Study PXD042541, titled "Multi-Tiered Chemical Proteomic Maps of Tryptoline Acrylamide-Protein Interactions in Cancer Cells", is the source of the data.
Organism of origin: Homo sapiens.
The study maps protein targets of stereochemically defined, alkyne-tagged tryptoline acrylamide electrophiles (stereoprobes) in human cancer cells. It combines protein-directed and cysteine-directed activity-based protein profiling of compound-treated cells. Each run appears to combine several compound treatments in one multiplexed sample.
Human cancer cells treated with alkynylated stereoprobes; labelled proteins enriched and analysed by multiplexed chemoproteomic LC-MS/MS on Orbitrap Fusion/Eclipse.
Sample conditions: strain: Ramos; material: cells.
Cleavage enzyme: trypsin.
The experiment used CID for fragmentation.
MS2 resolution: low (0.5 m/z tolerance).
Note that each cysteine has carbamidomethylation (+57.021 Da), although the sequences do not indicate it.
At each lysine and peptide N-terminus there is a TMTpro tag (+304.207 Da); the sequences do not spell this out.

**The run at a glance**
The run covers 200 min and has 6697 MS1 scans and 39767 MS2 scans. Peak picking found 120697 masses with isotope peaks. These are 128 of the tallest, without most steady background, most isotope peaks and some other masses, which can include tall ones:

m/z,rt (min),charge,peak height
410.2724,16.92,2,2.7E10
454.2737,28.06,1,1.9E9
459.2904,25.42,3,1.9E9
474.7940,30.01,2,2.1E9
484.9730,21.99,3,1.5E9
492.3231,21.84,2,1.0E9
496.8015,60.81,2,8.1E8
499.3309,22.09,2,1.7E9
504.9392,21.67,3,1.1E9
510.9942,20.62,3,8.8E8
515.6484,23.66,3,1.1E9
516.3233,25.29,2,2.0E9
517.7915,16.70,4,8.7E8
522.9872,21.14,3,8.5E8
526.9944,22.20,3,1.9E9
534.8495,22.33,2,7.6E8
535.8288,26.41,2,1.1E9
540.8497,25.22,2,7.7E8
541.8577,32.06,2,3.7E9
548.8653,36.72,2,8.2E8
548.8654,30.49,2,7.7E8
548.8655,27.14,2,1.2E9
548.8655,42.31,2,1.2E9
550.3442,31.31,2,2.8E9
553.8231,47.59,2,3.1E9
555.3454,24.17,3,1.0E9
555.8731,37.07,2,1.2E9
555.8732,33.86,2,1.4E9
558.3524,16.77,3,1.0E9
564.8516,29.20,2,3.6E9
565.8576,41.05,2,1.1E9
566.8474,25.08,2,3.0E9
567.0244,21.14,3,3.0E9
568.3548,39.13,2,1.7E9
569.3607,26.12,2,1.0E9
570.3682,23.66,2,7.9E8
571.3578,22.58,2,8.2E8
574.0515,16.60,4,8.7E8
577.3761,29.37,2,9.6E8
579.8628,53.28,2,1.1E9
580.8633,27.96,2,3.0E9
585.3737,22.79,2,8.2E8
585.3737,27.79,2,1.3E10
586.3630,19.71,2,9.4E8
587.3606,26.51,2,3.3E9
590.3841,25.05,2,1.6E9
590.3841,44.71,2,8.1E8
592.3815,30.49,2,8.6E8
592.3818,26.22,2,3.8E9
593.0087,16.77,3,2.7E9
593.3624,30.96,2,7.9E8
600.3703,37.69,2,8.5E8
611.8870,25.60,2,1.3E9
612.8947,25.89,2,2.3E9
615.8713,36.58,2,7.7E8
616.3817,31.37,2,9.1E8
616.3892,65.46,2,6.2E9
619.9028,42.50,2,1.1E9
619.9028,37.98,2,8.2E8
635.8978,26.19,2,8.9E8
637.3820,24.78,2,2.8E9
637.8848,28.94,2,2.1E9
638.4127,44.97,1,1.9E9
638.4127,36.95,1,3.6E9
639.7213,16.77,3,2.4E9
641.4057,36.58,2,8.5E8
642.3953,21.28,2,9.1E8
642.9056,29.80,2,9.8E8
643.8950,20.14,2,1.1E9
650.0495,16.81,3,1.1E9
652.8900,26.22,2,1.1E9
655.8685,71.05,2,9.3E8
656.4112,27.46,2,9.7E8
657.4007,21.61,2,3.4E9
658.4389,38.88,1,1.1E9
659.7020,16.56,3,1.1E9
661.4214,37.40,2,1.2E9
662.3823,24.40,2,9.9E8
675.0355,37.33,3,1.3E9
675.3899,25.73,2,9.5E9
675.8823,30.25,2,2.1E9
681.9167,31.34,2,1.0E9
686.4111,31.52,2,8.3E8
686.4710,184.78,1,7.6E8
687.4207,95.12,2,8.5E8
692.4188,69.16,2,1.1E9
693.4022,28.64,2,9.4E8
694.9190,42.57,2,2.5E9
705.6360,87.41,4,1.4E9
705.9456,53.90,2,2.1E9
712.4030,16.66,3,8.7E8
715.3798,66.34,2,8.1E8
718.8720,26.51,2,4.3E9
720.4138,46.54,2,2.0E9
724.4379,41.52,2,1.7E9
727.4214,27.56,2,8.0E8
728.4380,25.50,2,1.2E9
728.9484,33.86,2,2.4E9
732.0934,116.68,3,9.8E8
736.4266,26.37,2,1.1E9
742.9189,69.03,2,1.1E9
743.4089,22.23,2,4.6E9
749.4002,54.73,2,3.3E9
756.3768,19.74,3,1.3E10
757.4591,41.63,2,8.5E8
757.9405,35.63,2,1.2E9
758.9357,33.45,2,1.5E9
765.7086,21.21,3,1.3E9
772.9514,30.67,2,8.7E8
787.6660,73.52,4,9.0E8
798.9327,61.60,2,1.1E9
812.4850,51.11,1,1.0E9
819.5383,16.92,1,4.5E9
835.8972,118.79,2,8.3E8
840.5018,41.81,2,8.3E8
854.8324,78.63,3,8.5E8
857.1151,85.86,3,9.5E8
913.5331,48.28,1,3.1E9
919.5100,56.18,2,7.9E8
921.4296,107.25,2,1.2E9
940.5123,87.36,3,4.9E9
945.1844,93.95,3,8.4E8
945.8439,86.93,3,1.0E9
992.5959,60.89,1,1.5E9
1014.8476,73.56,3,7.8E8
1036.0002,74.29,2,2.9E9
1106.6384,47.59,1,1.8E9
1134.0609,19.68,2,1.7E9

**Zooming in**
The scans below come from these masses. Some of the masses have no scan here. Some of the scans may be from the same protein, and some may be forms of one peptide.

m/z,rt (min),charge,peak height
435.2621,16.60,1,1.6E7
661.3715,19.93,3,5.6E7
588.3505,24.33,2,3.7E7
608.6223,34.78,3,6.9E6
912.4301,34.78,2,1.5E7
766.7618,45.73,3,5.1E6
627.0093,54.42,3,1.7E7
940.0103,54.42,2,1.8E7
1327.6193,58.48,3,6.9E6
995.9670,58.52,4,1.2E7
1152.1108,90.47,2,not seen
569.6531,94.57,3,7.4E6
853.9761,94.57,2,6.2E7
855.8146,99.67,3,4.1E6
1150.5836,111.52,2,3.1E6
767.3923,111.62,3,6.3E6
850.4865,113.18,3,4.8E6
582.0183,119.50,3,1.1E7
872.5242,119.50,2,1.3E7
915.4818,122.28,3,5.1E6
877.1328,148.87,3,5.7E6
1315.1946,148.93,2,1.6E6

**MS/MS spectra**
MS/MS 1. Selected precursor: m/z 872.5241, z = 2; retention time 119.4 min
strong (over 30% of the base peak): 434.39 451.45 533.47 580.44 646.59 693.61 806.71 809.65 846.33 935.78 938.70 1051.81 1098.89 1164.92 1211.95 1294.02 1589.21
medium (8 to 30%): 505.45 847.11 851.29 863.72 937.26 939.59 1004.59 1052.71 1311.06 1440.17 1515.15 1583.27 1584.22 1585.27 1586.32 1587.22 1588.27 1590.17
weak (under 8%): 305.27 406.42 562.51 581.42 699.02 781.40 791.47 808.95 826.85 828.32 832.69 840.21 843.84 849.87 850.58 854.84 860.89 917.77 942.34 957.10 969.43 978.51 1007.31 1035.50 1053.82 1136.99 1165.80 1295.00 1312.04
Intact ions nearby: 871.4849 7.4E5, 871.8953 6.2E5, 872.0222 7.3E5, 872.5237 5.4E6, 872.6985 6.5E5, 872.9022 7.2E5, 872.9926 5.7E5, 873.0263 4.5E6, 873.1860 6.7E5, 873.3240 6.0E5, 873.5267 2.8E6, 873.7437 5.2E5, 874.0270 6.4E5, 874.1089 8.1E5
Fragment matches:
  938.70 b5
  1051.81 b6
  580.44 y2
  806.71 y4
  1164.92 b7
  1098.89 y6
  451.45 y1
  646.59 b3
  1211.95 y7
  533.47 b2
  693.61 y3
  935.78 y5
  1294.02 b8
  809.65 b4
  434.39 b1
  1311.06 y8
  863.72 parent-H2O^2
  1052.71 b6 M+1
  939.59 b5 M+1
  505.45 a2
  1165.80 b7 M+1
  562.51 y2-H2O
  1312.04 y8 M+1
  917.77 y5-H2O
  1295.00 b8 M+1
  581.42 y2 M+1
  406.42 a1
Peptide: EVLYELIEK, 0.99
Source protein: Tafazzin (TAFAZZIN, Q16635)

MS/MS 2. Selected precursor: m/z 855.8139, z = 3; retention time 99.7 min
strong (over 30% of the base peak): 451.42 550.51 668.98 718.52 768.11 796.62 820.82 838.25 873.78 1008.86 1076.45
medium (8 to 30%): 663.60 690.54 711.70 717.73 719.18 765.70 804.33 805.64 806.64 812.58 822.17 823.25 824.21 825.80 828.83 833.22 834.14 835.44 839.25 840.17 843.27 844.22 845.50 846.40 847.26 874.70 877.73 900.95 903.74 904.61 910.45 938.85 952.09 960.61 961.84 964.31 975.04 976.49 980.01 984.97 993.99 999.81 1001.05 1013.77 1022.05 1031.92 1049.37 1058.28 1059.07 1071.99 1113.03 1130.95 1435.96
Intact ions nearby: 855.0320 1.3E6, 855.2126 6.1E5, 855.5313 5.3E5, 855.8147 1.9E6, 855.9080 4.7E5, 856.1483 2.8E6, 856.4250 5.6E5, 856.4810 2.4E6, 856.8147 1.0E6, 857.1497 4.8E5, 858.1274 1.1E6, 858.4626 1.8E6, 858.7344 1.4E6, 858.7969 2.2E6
Fragment matches:
  768.11 b10^2
  838.25 b12-H2O^2
  873.78 y5
  718.52 b9^2
  451.42 y1
  1008.86 b15^2
  668.98 b8^2
  550.51 y2
  796.62 b11^2
  1058.28 b16^2
  1031.92 y7
  847.26 b12^2
  952.09 b14^2
  874.70 y5 M+1
  1049.37 b16-H2O^2
  1130.95 y8
  663.60 y3
  1013.77 y7-H2O
  999.81 b15-H2O^2
  1435.96 b9
Peptide: DHFLM(+15.99)DEQVVGTPLLVK, 0.99
Source protein: Semaphorin-4A (SEMA4A, Q9H3S1)

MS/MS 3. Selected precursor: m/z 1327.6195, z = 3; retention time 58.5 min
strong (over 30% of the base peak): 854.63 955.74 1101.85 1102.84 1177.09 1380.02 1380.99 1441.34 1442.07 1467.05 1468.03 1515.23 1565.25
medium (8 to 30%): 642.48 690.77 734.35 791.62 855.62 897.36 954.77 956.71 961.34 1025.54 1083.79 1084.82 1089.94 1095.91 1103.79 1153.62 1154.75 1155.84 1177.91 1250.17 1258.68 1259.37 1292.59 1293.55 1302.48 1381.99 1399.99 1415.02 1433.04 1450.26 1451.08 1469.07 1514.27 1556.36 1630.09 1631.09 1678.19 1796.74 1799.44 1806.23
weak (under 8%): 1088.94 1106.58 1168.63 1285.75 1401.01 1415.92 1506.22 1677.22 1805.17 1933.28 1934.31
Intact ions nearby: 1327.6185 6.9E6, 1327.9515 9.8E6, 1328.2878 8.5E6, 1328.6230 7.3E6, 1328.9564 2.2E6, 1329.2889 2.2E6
Fragment matches:
  1101.85 b7
  1102.84 b7 M+1
  1380.02 y12
  854.63 y7
  955.74 y8
  1467.05 y13
  1468.03 y13 M+1
  1380.99 y12 M+1
  954.77 b6
  855.62 y7 M+1
  690.77 y12^2
  1154.75 y10
  956.71 y8 M+1
  1155.84 y10 M+1
  1083.79 y9
  1631.09 y14 M+1
  1630.09 y14
  1399.99 b10
  1806.23 b13 M+1
  791.62 b5
  961.34 y16^2
  897.36 y15^2
  1934.31 b14 M+1
  1805.17 b13
  1677.22 b12
  1933.28 b14
  1401.01 b10 M+1
  1285.75 b9
Peptide: SPSSQYFPSNNYQQQQYYSPQAQTPDQQPNR, 0.99
Source protein: SLAIN motif-containing protein 1 (SLAIN1, Q8ND83)

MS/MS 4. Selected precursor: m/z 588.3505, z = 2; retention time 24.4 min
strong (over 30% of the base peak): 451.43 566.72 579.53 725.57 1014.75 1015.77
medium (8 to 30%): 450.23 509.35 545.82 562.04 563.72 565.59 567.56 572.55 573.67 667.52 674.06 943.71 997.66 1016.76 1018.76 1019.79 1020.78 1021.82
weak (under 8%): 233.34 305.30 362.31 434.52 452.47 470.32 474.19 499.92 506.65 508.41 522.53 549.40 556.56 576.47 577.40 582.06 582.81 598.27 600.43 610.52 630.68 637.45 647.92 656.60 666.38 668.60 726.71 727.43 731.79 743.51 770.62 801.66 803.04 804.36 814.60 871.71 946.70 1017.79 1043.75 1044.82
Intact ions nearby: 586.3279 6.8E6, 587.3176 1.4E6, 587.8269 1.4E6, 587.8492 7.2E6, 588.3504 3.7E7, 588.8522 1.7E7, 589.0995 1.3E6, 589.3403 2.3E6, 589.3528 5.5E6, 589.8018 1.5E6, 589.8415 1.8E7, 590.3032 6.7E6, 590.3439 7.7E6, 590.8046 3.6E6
Fragment matches: no assignments
Peptide: unknown

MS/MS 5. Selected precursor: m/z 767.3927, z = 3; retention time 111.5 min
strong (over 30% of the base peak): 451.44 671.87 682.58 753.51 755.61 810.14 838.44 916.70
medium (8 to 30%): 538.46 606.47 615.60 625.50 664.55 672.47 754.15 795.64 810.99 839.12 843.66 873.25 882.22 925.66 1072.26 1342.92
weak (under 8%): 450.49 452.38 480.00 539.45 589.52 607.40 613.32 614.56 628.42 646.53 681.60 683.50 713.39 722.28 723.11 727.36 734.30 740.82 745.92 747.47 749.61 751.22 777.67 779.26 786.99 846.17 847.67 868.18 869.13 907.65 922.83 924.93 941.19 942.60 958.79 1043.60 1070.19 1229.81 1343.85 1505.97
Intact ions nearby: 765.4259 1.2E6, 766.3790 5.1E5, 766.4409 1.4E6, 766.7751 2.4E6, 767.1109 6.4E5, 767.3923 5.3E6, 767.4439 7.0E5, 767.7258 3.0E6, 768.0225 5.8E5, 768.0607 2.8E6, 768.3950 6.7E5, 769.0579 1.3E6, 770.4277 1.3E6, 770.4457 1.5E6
Fragment matches:
  810.14 b10^2
  671.87 b8^2
  451.44 y1
  753.51 b9^2
  916.70 b13-H2O^2
  838.44 b11^2
  682.58 y4
  882.22 b12^2
  606.47 b7-H2O^2
  538.46 y2
  625.50 y3
  615.60 b7^2
  664.55 y4-H2O or b3
  1342.92 b8
  795.64 y5
  873.25 b12-H2O^2
  925.66 b13^2
  1229.81 b7
  777.67 y5-H2O
  452.38 y1 M+1
  958.79 y6
  683.50 y4 M+1
  942.60 b5
  1043.60 b6
  539.45 y2 M+1
  941.19 y13^2
  1343.85 b8 M+1
  480.00 y6^2
Peptide: DEDDYTWLYIGSSK, 0.99
Source protein: SLAIN motif-containing protein 1 (SLAIN1, Q8ND83)

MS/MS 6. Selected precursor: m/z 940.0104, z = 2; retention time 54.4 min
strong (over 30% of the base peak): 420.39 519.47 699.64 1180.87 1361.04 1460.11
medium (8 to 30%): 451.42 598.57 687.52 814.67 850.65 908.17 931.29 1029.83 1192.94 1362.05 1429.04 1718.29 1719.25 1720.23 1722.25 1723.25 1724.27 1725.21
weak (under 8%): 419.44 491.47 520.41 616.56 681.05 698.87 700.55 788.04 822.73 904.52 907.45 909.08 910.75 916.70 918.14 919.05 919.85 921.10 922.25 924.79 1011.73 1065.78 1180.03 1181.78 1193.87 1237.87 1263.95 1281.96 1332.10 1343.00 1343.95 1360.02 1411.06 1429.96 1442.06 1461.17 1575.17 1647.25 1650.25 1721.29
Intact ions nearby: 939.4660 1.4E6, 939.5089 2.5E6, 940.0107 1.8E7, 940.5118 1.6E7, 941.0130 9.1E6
Fragment matches:
  1361.04 y9
  420.39 b1
  519.47 b2
  1180.87 b8
  699.64 y3
  1460.11 y10
  1029.83 y6
  451.42 y1
  1192.94 y7
  850.65 b5
  1429.04 b10
  1362.05 y9 M+1
  598.57 y2 or b3-H2O
  687.52 b4
  814.67 y4
  931.29 parent-H2O^2
  1281.96 b9
  681.05 y9^2
  491.47 a2
  1181.78 b8 M+1
  1065.78 b7
  919.85 b6-H2O
  1411.06 b10-H2O
  1343.00 y9-H2O
  700.55 y3 M+1
  1461.17 y10 M+1
  616.56 b3
  1011.73 y6-H2O
  924.79 y5-H2O
  822.73 a5
  1442.06 y10-H2O
  1193.87 y7 M+1
  520.41 b2 M+1
  1429.96 b10 M+1
Peptide: DVPAYSQDTFK, 0.99
Source protein: Dolichyl-diphosphooligosaccharide--protein glycosyltransferase subunit 1 (RPN1, P04843)

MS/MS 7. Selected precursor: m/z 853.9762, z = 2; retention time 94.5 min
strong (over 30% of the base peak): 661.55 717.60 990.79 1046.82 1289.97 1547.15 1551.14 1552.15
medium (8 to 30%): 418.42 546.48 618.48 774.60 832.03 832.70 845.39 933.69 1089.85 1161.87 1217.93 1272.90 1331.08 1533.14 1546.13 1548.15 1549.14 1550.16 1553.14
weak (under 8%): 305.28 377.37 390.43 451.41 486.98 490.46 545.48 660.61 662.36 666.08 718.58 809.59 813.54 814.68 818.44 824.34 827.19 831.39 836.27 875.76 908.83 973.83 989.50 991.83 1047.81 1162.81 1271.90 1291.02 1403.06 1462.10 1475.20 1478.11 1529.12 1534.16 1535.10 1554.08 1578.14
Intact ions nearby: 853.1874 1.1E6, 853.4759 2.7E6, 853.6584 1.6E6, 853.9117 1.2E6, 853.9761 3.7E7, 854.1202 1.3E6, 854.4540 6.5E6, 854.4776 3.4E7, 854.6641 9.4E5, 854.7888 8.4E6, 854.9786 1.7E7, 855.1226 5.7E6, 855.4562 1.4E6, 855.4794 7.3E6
Fragment matches:
  717.60 y6
  990.79 b6
  1046.82 y9
  661.55 b3
  1289.97 y11
  1161.87 y10
  418.42 b1
  933.69 y8
  774.60 b4
  1089.85 b7
  832.70 y7
  1217.93 b8
  845.39 parent-H2O^2
  546.48 b2
  1272.90 y11-NH3
  1331.08 b9
  1533.14 b11
  618.48 y5
  718.58 y6 M+1
  390.43 a1
  1271.90 y11-H2O
  1047.81 y9 M+1
  875.76 b5
  1462.10 b10
  991.83 b6 M+1
  662.36 b3 M+1
  1291.02 y11 M+1
  1162.81 y10 M+1
  1534.16 b11 M+1
  973.83 b6-NH3
  490.46 y4
  814.68 y7-H2O
  377.37 y3
Peptide: LQDLTDVQIMAR, 0.99
Source protein: SLAIN motif-containing protein 1 (SLAIN1, Q8ND83)

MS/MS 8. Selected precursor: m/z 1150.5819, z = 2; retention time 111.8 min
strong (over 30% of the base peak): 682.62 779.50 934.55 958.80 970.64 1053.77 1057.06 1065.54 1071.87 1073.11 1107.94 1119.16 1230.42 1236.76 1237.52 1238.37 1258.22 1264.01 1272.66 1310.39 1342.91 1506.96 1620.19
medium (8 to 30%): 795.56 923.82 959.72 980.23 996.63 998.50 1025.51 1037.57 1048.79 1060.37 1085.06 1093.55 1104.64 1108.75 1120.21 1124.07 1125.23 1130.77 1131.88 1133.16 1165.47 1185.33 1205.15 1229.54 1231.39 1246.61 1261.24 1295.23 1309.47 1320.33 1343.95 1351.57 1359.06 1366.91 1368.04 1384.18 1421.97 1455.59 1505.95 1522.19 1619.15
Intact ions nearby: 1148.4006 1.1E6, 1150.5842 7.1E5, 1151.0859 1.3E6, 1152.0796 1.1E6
The same neutral mass as scan 5, in a different charge state and at about the same time. Recurring here: that scan's b8, y4, y5 and y6.
Fragment matches:
  1342.91 b8
  682.62 y4
  779.50 b4
  958.80 y6
  1071.87 y7
  1343.95 b8 M+1
  795.56 y5
  1505.95 b9
  959.72 y6 M+1
  1359.06 y9
Peptide: DEDDYTWLYIGSSK, 0.90
Source protein: SLAIN motif-containing protein 1 (SLAIN1, Q8ND83)

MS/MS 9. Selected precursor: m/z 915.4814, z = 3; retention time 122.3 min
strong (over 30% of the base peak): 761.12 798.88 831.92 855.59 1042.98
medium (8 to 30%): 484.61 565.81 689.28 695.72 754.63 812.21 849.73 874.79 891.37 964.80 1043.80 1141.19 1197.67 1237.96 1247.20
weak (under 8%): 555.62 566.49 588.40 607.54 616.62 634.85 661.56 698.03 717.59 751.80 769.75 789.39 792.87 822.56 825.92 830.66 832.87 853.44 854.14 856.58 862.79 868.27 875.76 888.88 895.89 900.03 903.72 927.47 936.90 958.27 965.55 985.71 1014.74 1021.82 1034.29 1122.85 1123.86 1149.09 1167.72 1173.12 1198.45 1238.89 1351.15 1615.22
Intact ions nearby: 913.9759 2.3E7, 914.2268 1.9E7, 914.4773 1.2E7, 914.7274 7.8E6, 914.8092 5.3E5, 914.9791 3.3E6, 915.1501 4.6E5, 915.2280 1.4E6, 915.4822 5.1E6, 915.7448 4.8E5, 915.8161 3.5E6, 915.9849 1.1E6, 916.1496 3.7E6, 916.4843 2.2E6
Fragment matches:
  831.92 b19^3
  798.88 b18^3
  855.59 b20^3
  1042.98 b15^2
  761.12 b17^3
  812.21 b11^2
  964.80 b14^2
  754.63 b10^2
  689.28 b9-H2O^2
  695.72 b15^3
  565.81 b7^2
  874.79 y8
  1237.96 y11
  484.61 b6^2
  698.03 b9^2
  616.62 b8^2
  1122.85 y10
  862.79 b12^2
  830.66 b5
  1014.74 y17^2
  661.56 y6
  717.59 b4
  1238.89 y11 M+1
  875.76 y8 M+1
  588.40 b3
  958.27 y16^2
  1615.22 y14
  1021.82 y9
Peptide: APDELHYTYLDTFGRPVIVAY, 0.99
Source protein: Dolichyl-diphosphooligosaccharide--protein glycosyltransferase subunit 1 (RPN1, P04843)

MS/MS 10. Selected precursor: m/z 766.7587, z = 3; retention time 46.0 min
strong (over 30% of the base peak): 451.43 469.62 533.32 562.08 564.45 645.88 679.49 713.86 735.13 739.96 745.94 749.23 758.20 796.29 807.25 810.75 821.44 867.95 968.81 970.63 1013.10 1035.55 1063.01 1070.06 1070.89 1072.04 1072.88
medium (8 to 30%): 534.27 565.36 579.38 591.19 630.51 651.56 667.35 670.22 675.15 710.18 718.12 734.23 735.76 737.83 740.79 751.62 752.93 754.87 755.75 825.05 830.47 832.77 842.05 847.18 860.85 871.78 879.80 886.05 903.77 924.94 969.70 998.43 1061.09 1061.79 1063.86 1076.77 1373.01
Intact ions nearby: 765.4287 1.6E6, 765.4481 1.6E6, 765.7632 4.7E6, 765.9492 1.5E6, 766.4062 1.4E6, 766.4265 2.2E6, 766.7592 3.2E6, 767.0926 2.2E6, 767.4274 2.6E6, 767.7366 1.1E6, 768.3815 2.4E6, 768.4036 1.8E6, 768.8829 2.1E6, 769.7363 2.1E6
Fragment matches:
  810.75 b10^2 or a2
  451.43 y3
  562.08 b5^2
  679.49 y5
  533.32 b4^2
  469.62 b3^2
  1063.01 b14^2
  564.45 y4
  867.95 b11^2
  998.43 b13^2
  924.94 b12^2
  752.93 b9^2
Peptide: KTVQGPPTSDDIFER, 0.99
Source protein: Ornithine aminotransferase, mitochondrial (OAT, P04181)

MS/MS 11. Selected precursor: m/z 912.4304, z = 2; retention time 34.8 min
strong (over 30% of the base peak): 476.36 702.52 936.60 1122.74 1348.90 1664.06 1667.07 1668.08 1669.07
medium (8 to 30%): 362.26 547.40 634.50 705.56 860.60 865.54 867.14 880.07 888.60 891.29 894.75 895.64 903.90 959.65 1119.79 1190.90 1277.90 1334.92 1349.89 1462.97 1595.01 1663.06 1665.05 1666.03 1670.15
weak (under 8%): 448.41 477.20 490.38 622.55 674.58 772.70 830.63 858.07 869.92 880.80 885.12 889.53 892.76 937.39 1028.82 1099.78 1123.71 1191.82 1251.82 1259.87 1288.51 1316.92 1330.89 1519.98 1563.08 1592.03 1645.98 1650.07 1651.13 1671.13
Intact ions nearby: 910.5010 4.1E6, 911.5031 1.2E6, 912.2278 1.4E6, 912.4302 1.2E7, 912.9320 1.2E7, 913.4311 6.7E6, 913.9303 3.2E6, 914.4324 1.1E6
Fragment matches:
  1348.90 y12
  1122.74 y10
  476.36 b2
  702.52 b4
  936.60 y9
  865.54 y8
  888.60 b5
  959.65 b6
  1462.97 y13
  1119.79 b7
  1190.90 b8
  903.90 parent-H2O^2
  1349.89 y12 M+1
  634.50 y6
  1277.90 b9
  705.56 y7
  547.40 y5
  860.60 a5
  1334.92 b10
  362.26 b1
  1123.71 y10 M+1
  448.41 a2
  674.58 a4
  477.20 b2 M+1
  1650.07 b13
  1251.82 y11
  490.38 y4
  1330.89 y12-H2O
  1651.13 b13 M+1
  889.53 b5 M+1
  1316.92 b10-H2O
  1191.82 b8 M+1
  1563.08 b12
  1259.87 b9-H2O
Peptide: GNPEWACASGPMSR, 0.99
Source protein: Semaphorin-4A (SEMA4A, Q9H3S1)

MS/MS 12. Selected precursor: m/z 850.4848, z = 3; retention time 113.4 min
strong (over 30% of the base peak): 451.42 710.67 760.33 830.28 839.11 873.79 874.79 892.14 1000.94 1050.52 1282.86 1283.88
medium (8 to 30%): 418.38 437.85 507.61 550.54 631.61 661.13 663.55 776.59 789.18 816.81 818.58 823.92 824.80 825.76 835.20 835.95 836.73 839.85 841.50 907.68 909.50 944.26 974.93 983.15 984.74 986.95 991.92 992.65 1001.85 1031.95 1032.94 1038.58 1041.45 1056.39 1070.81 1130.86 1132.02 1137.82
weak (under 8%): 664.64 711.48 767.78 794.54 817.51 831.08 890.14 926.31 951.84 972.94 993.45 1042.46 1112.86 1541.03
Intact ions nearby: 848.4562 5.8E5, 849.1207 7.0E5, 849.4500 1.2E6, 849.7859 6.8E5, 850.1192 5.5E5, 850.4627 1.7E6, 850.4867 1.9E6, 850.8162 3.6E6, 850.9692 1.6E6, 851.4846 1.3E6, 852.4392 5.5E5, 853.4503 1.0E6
Compared with scan 2, the neutral mass is about 15.99 Da lighter. Recurring here: that scan's y1, y2, y3, y5, y7 and y8. Shifted by that mass, divided by the ion's charge: scan 2's b8^2 to 661.13, b9^2 to 710.67, b10^2 to 760.33, b12^2 to 839.11, b14^2 to 944.26.
Fragment matches:
  760.33 b10^2
  830.28 b12-H2O^2
  710.67 b9^2
  873.79 y5
  1000.94 b15^2
  839.11 b12^2
  451.42 y1
  1050.52 b16^2
  874.79 y5 M+1
  1031.95 y7
  661.13 b8^2
  550.54 y2
  663.55 y3
  974.93 y6
  944.26 b14^2
  1032.94 y7 M+1
  1130.86 y8
  1132.02 y8 M+1
  776.59 y4
  1112.86 y8-H2O
  817.51 b4
  664.64 y3 M+1
Peptide: DHFLMDEQVVGTPLLVK, 0.99
Source protein: Semaphorin-4A (SEMA4A, Q9H3S1)

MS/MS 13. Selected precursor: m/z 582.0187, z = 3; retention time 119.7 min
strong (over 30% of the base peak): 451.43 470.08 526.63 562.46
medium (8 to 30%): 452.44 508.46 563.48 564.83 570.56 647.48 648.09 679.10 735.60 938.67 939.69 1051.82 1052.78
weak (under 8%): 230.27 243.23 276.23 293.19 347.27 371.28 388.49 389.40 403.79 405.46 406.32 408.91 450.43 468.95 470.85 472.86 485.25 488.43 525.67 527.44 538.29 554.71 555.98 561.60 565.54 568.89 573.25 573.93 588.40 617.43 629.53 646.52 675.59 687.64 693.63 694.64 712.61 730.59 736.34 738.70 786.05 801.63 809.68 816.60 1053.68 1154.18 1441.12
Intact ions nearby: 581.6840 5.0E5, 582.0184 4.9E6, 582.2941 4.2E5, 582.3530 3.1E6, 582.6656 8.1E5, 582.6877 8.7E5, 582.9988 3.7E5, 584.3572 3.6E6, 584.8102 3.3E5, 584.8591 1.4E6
Same neutral mass as scan 1, in a different charge state and at about the same time. Shared peaks include scan 1's b3, b4, b5, b6, y1 and y3.
Fragment matches:
  526.63 b6^2
  451.43 y1
  470.08 b5^2
  562.46 y2-H2O
  938.67 b5
  939.69 b5 M+1
  1051.82 b6
  1052.78 b6 M+1
  452.44 y1 M+1
  693.63 y3
  646.52 b3
  405.46 b4^2
  694.64 y3 M+1
  573.93 b7-H2O^2
  347.27 y3^2
  809.68 b4
  403.79 y4^2
Peptide: EVLYELIEK, 0.99
Source protein: Tafazzin (TAFAZZIN, Q16635)

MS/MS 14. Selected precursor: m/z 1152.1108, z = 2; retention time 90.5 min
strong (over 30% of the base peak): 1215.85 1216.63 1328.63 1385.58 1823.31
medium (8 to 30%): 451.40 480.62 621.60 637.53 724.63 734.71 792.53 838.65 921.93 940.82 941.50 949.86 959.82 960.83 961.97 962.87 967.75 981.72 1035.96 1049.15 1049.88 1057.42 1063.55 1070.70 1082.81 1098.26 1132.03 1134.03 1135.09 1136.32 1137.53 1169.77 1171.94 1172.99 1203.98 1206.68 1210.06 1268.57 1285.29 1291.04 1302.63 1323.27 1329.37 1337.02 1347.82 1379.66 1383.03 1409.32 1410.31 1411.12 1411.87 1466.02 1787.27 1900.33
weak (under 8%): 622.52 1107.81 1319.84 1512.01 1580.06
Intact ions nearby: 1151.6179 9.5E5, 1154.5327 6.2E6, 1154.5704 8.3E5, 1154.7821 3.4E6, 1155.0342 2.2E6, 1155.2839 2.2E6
Fragment matches:
  1135.09 b7
  1337.02 b9
  1035.96 b6
  1169.77 y7
  967.75 y5
  1787.27 y12
  451.40 y1
  1082.81 y6
  1383.03 y9
  921.93 b5
  838.65 y4
  1203.98 b8-H2O
  1466.02 b10
  637.53 y2
  792.53 b4
  724.63 y3
  1900.33 y13
  1319.84 b9-NH3
  1512.01 y10
  1580.06 b11
Peptide: VIFQENVSDENSWK, 0.99
Source protein: Nuclear factor of activated T-cells 5 (NFAT5, O94916)

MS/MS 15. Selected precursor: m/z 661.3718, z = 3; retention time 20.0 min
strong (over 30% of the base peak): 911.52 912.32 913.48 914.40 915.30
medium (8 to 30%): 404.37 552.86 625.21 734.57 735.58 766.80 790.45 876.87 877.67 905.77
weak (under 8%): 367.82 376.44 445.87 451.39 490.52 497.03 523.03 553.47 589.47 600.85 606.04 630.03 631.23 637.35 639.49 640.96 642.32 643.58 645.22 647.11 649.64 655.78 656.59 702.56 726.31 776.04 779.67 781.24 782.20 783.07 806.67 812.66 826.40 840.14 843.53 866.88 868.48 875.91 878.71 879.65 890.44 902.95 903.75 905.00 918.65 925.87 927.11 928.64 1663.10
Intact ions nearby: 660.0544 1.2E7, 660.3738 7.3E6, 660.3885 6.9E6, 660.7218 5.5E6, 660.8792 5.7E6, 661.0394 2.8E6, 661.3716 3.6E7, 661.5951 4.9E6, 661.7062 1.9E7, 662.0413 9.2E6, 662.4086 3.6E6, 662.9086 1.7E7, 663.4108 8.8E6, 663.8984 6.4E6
Fragment matches:
  625.21 b8^2
  552.86 y7^2
  734.57 y4
  766.80 b11^2
  404.37 b1
  451.39 y1
  637.35 y3
  726.31 y10^2
  490.52 b6^2
  376.44 a1
  589.47 b3
Peptide: VQGCETLRPGEK, 0.90
Source protein: Semaphorin-4A (SEMA4A, Q9H3S1)

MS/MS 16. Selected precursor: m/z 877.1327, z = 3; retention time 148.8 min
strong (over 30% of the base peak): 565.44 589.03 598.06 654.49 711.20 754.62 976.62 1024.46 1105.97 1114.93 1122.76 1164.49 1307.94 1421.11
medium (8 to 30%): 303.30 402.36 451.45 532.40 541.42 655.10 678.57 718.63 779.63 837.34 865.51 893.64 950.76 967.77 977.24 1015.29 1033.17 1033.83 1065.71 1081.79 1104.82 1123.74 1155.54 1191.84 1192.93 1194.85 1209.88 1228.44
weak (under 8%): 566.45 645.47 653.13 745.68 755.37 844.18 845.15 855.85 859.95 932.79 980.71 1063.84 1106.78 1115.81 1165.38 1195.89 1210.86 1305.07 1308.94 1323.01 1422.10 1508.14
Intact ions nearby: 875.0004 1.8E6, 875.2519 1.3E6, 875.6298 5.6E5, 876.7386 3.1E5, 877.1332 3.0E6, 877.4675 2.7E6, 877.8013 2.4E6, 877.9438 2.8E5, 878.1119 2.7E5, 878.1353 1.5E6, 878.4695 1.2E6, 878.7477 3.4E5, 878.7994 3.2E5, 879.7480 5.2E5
Fragment matches:
  1024.46 b17-H2O^2
  1164.49 b19^2
  711.20 b10^2
  565.44 y5
  1114.93 b18^2
  754.62 b11^2
  1122.76 y11
  976.62 b16^2
  1105.97 b18-H2O^2
  598.06 b8^2
  1421.11 b10
  1307.94 b9
  402.36 y4
  865.51 b5
  1194.85 b8
  967.77 b16-H2O^2
  1033.17 b17^2
  1209.88 y12
  1155.54 b19-H2O^2
  303.30 y3
  678.57 y6
  1192.93 b20^2
  541.42 b7^2
  950.76 y9
  1228.44 b21^2
  1065.71 y10
  1191.84 y12-H2O
  893.64 y8
  779.63 y7
  1081.79 b7
  718.63 b4 or y14^2
  1123.74 y11 M+1
  745.68 b11-H2O^2
  1063.84 b7-H2O
  566.45 y5 M+1
  1422.10 b10 M+1
  1210.86 y12 M+1
  653.13 y13-H2O^2
  1323.01 y13
  1508.14 b11
  932.79 y9-H2O
  1308.94 b9 M+1
  1195.89 b8 M+1
  980.71 b6
Peptide: GLQDFDTLLLSGDGNTLYVGAR, 0.99
Source protein: Semaphorin-4A (SEMA4A, Q9H3S1)

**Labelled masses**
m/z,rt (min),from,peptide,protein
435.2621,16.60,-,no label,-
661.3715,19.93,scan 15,VQGCETLRPGEK,SEMA4A
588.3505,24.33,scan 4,no label,-
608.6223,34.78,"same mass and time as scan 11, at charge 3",GNPEWACASGPMSR,SEMA4A
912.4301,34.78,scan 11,GNPEWACASGPMSR,SEMA4A
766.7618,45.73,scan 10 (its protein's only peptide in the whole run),KTVQGPPTSDDIFER,OAT (rests on one peptide)
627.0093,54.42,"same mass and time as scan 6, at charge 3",DVPAYSQDTFK,RPN1
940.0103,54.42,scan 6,DVPAYSQDTFK,RPN1
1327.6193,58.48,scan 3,SPSSQYFPSNNYQQQQYYSPQAQTPDQQPNR,SLAIN1
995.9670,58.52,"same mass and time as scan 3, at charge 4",SPSSQYFPSNNYQQQQYYSPQAQTPDQQPNR,SLAIN1
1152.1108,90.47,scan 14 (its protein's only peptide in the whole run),VIFQENVSDENSWK,NFAT5 (rests on one peptide)
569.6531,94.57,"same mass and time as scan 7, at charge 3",LQDLTDVQIMAR,SLAIN1
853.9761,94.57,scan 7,LQDLTDVQIMAR,SLAIN1
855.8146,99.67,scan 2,DHFLM(+15.99)DEQVVGTPLLVK,SEMA4A
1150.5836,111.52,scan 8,DEDDYTWLYIGSSK,SLAIN1
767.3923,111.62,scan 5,DEDDYTWLYIGSSK,SLAIN1
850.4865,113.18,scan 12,DHFLMDEQVVGTPLLVK,SEMA4A
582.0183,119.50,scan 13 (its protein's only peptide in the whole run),EVLYELIEK,TAFAZZIN (rests on one peptide)
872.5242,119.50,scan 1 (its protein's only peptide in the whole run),EVLYELIEK,TAFAZZIN (rests on one peptide)
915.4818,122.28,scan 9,APDELHYTYLDTFGRPVIVAY,RPN1
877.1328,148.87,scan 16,GLQDFDTLLLSGDGNTLYVGAR,SEMA4A
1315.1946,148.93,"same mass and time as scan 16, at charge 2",GLQDFDTLLLSGDGNTLYVGAR,SEMA4A

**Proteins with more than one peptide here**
- Scans 2, 11, 12, 15 and 16: 4 peptides of Semaphorin-4A (SEMA4A, Q9H3S1). These scans cover residues 60-81, 394-410, 541-554 and 716-727 of its 761 residues.
- Scans 3, 5, 7 and 8: 3 peptides of SLAIN motif-containing protein 1 (SLAIN1, Q8ND83). These scans cover residues 181-194, 268-279 and 364-394 of its 568 residues.
- Scans 6 and 9: 2 peptides of Dolichyl-diphosphooligosaccharide--protein glycosyltransferase subunit 1 (RPN1, P04843). These scans cover residues 205-215 and 392-412 of its 607 residues.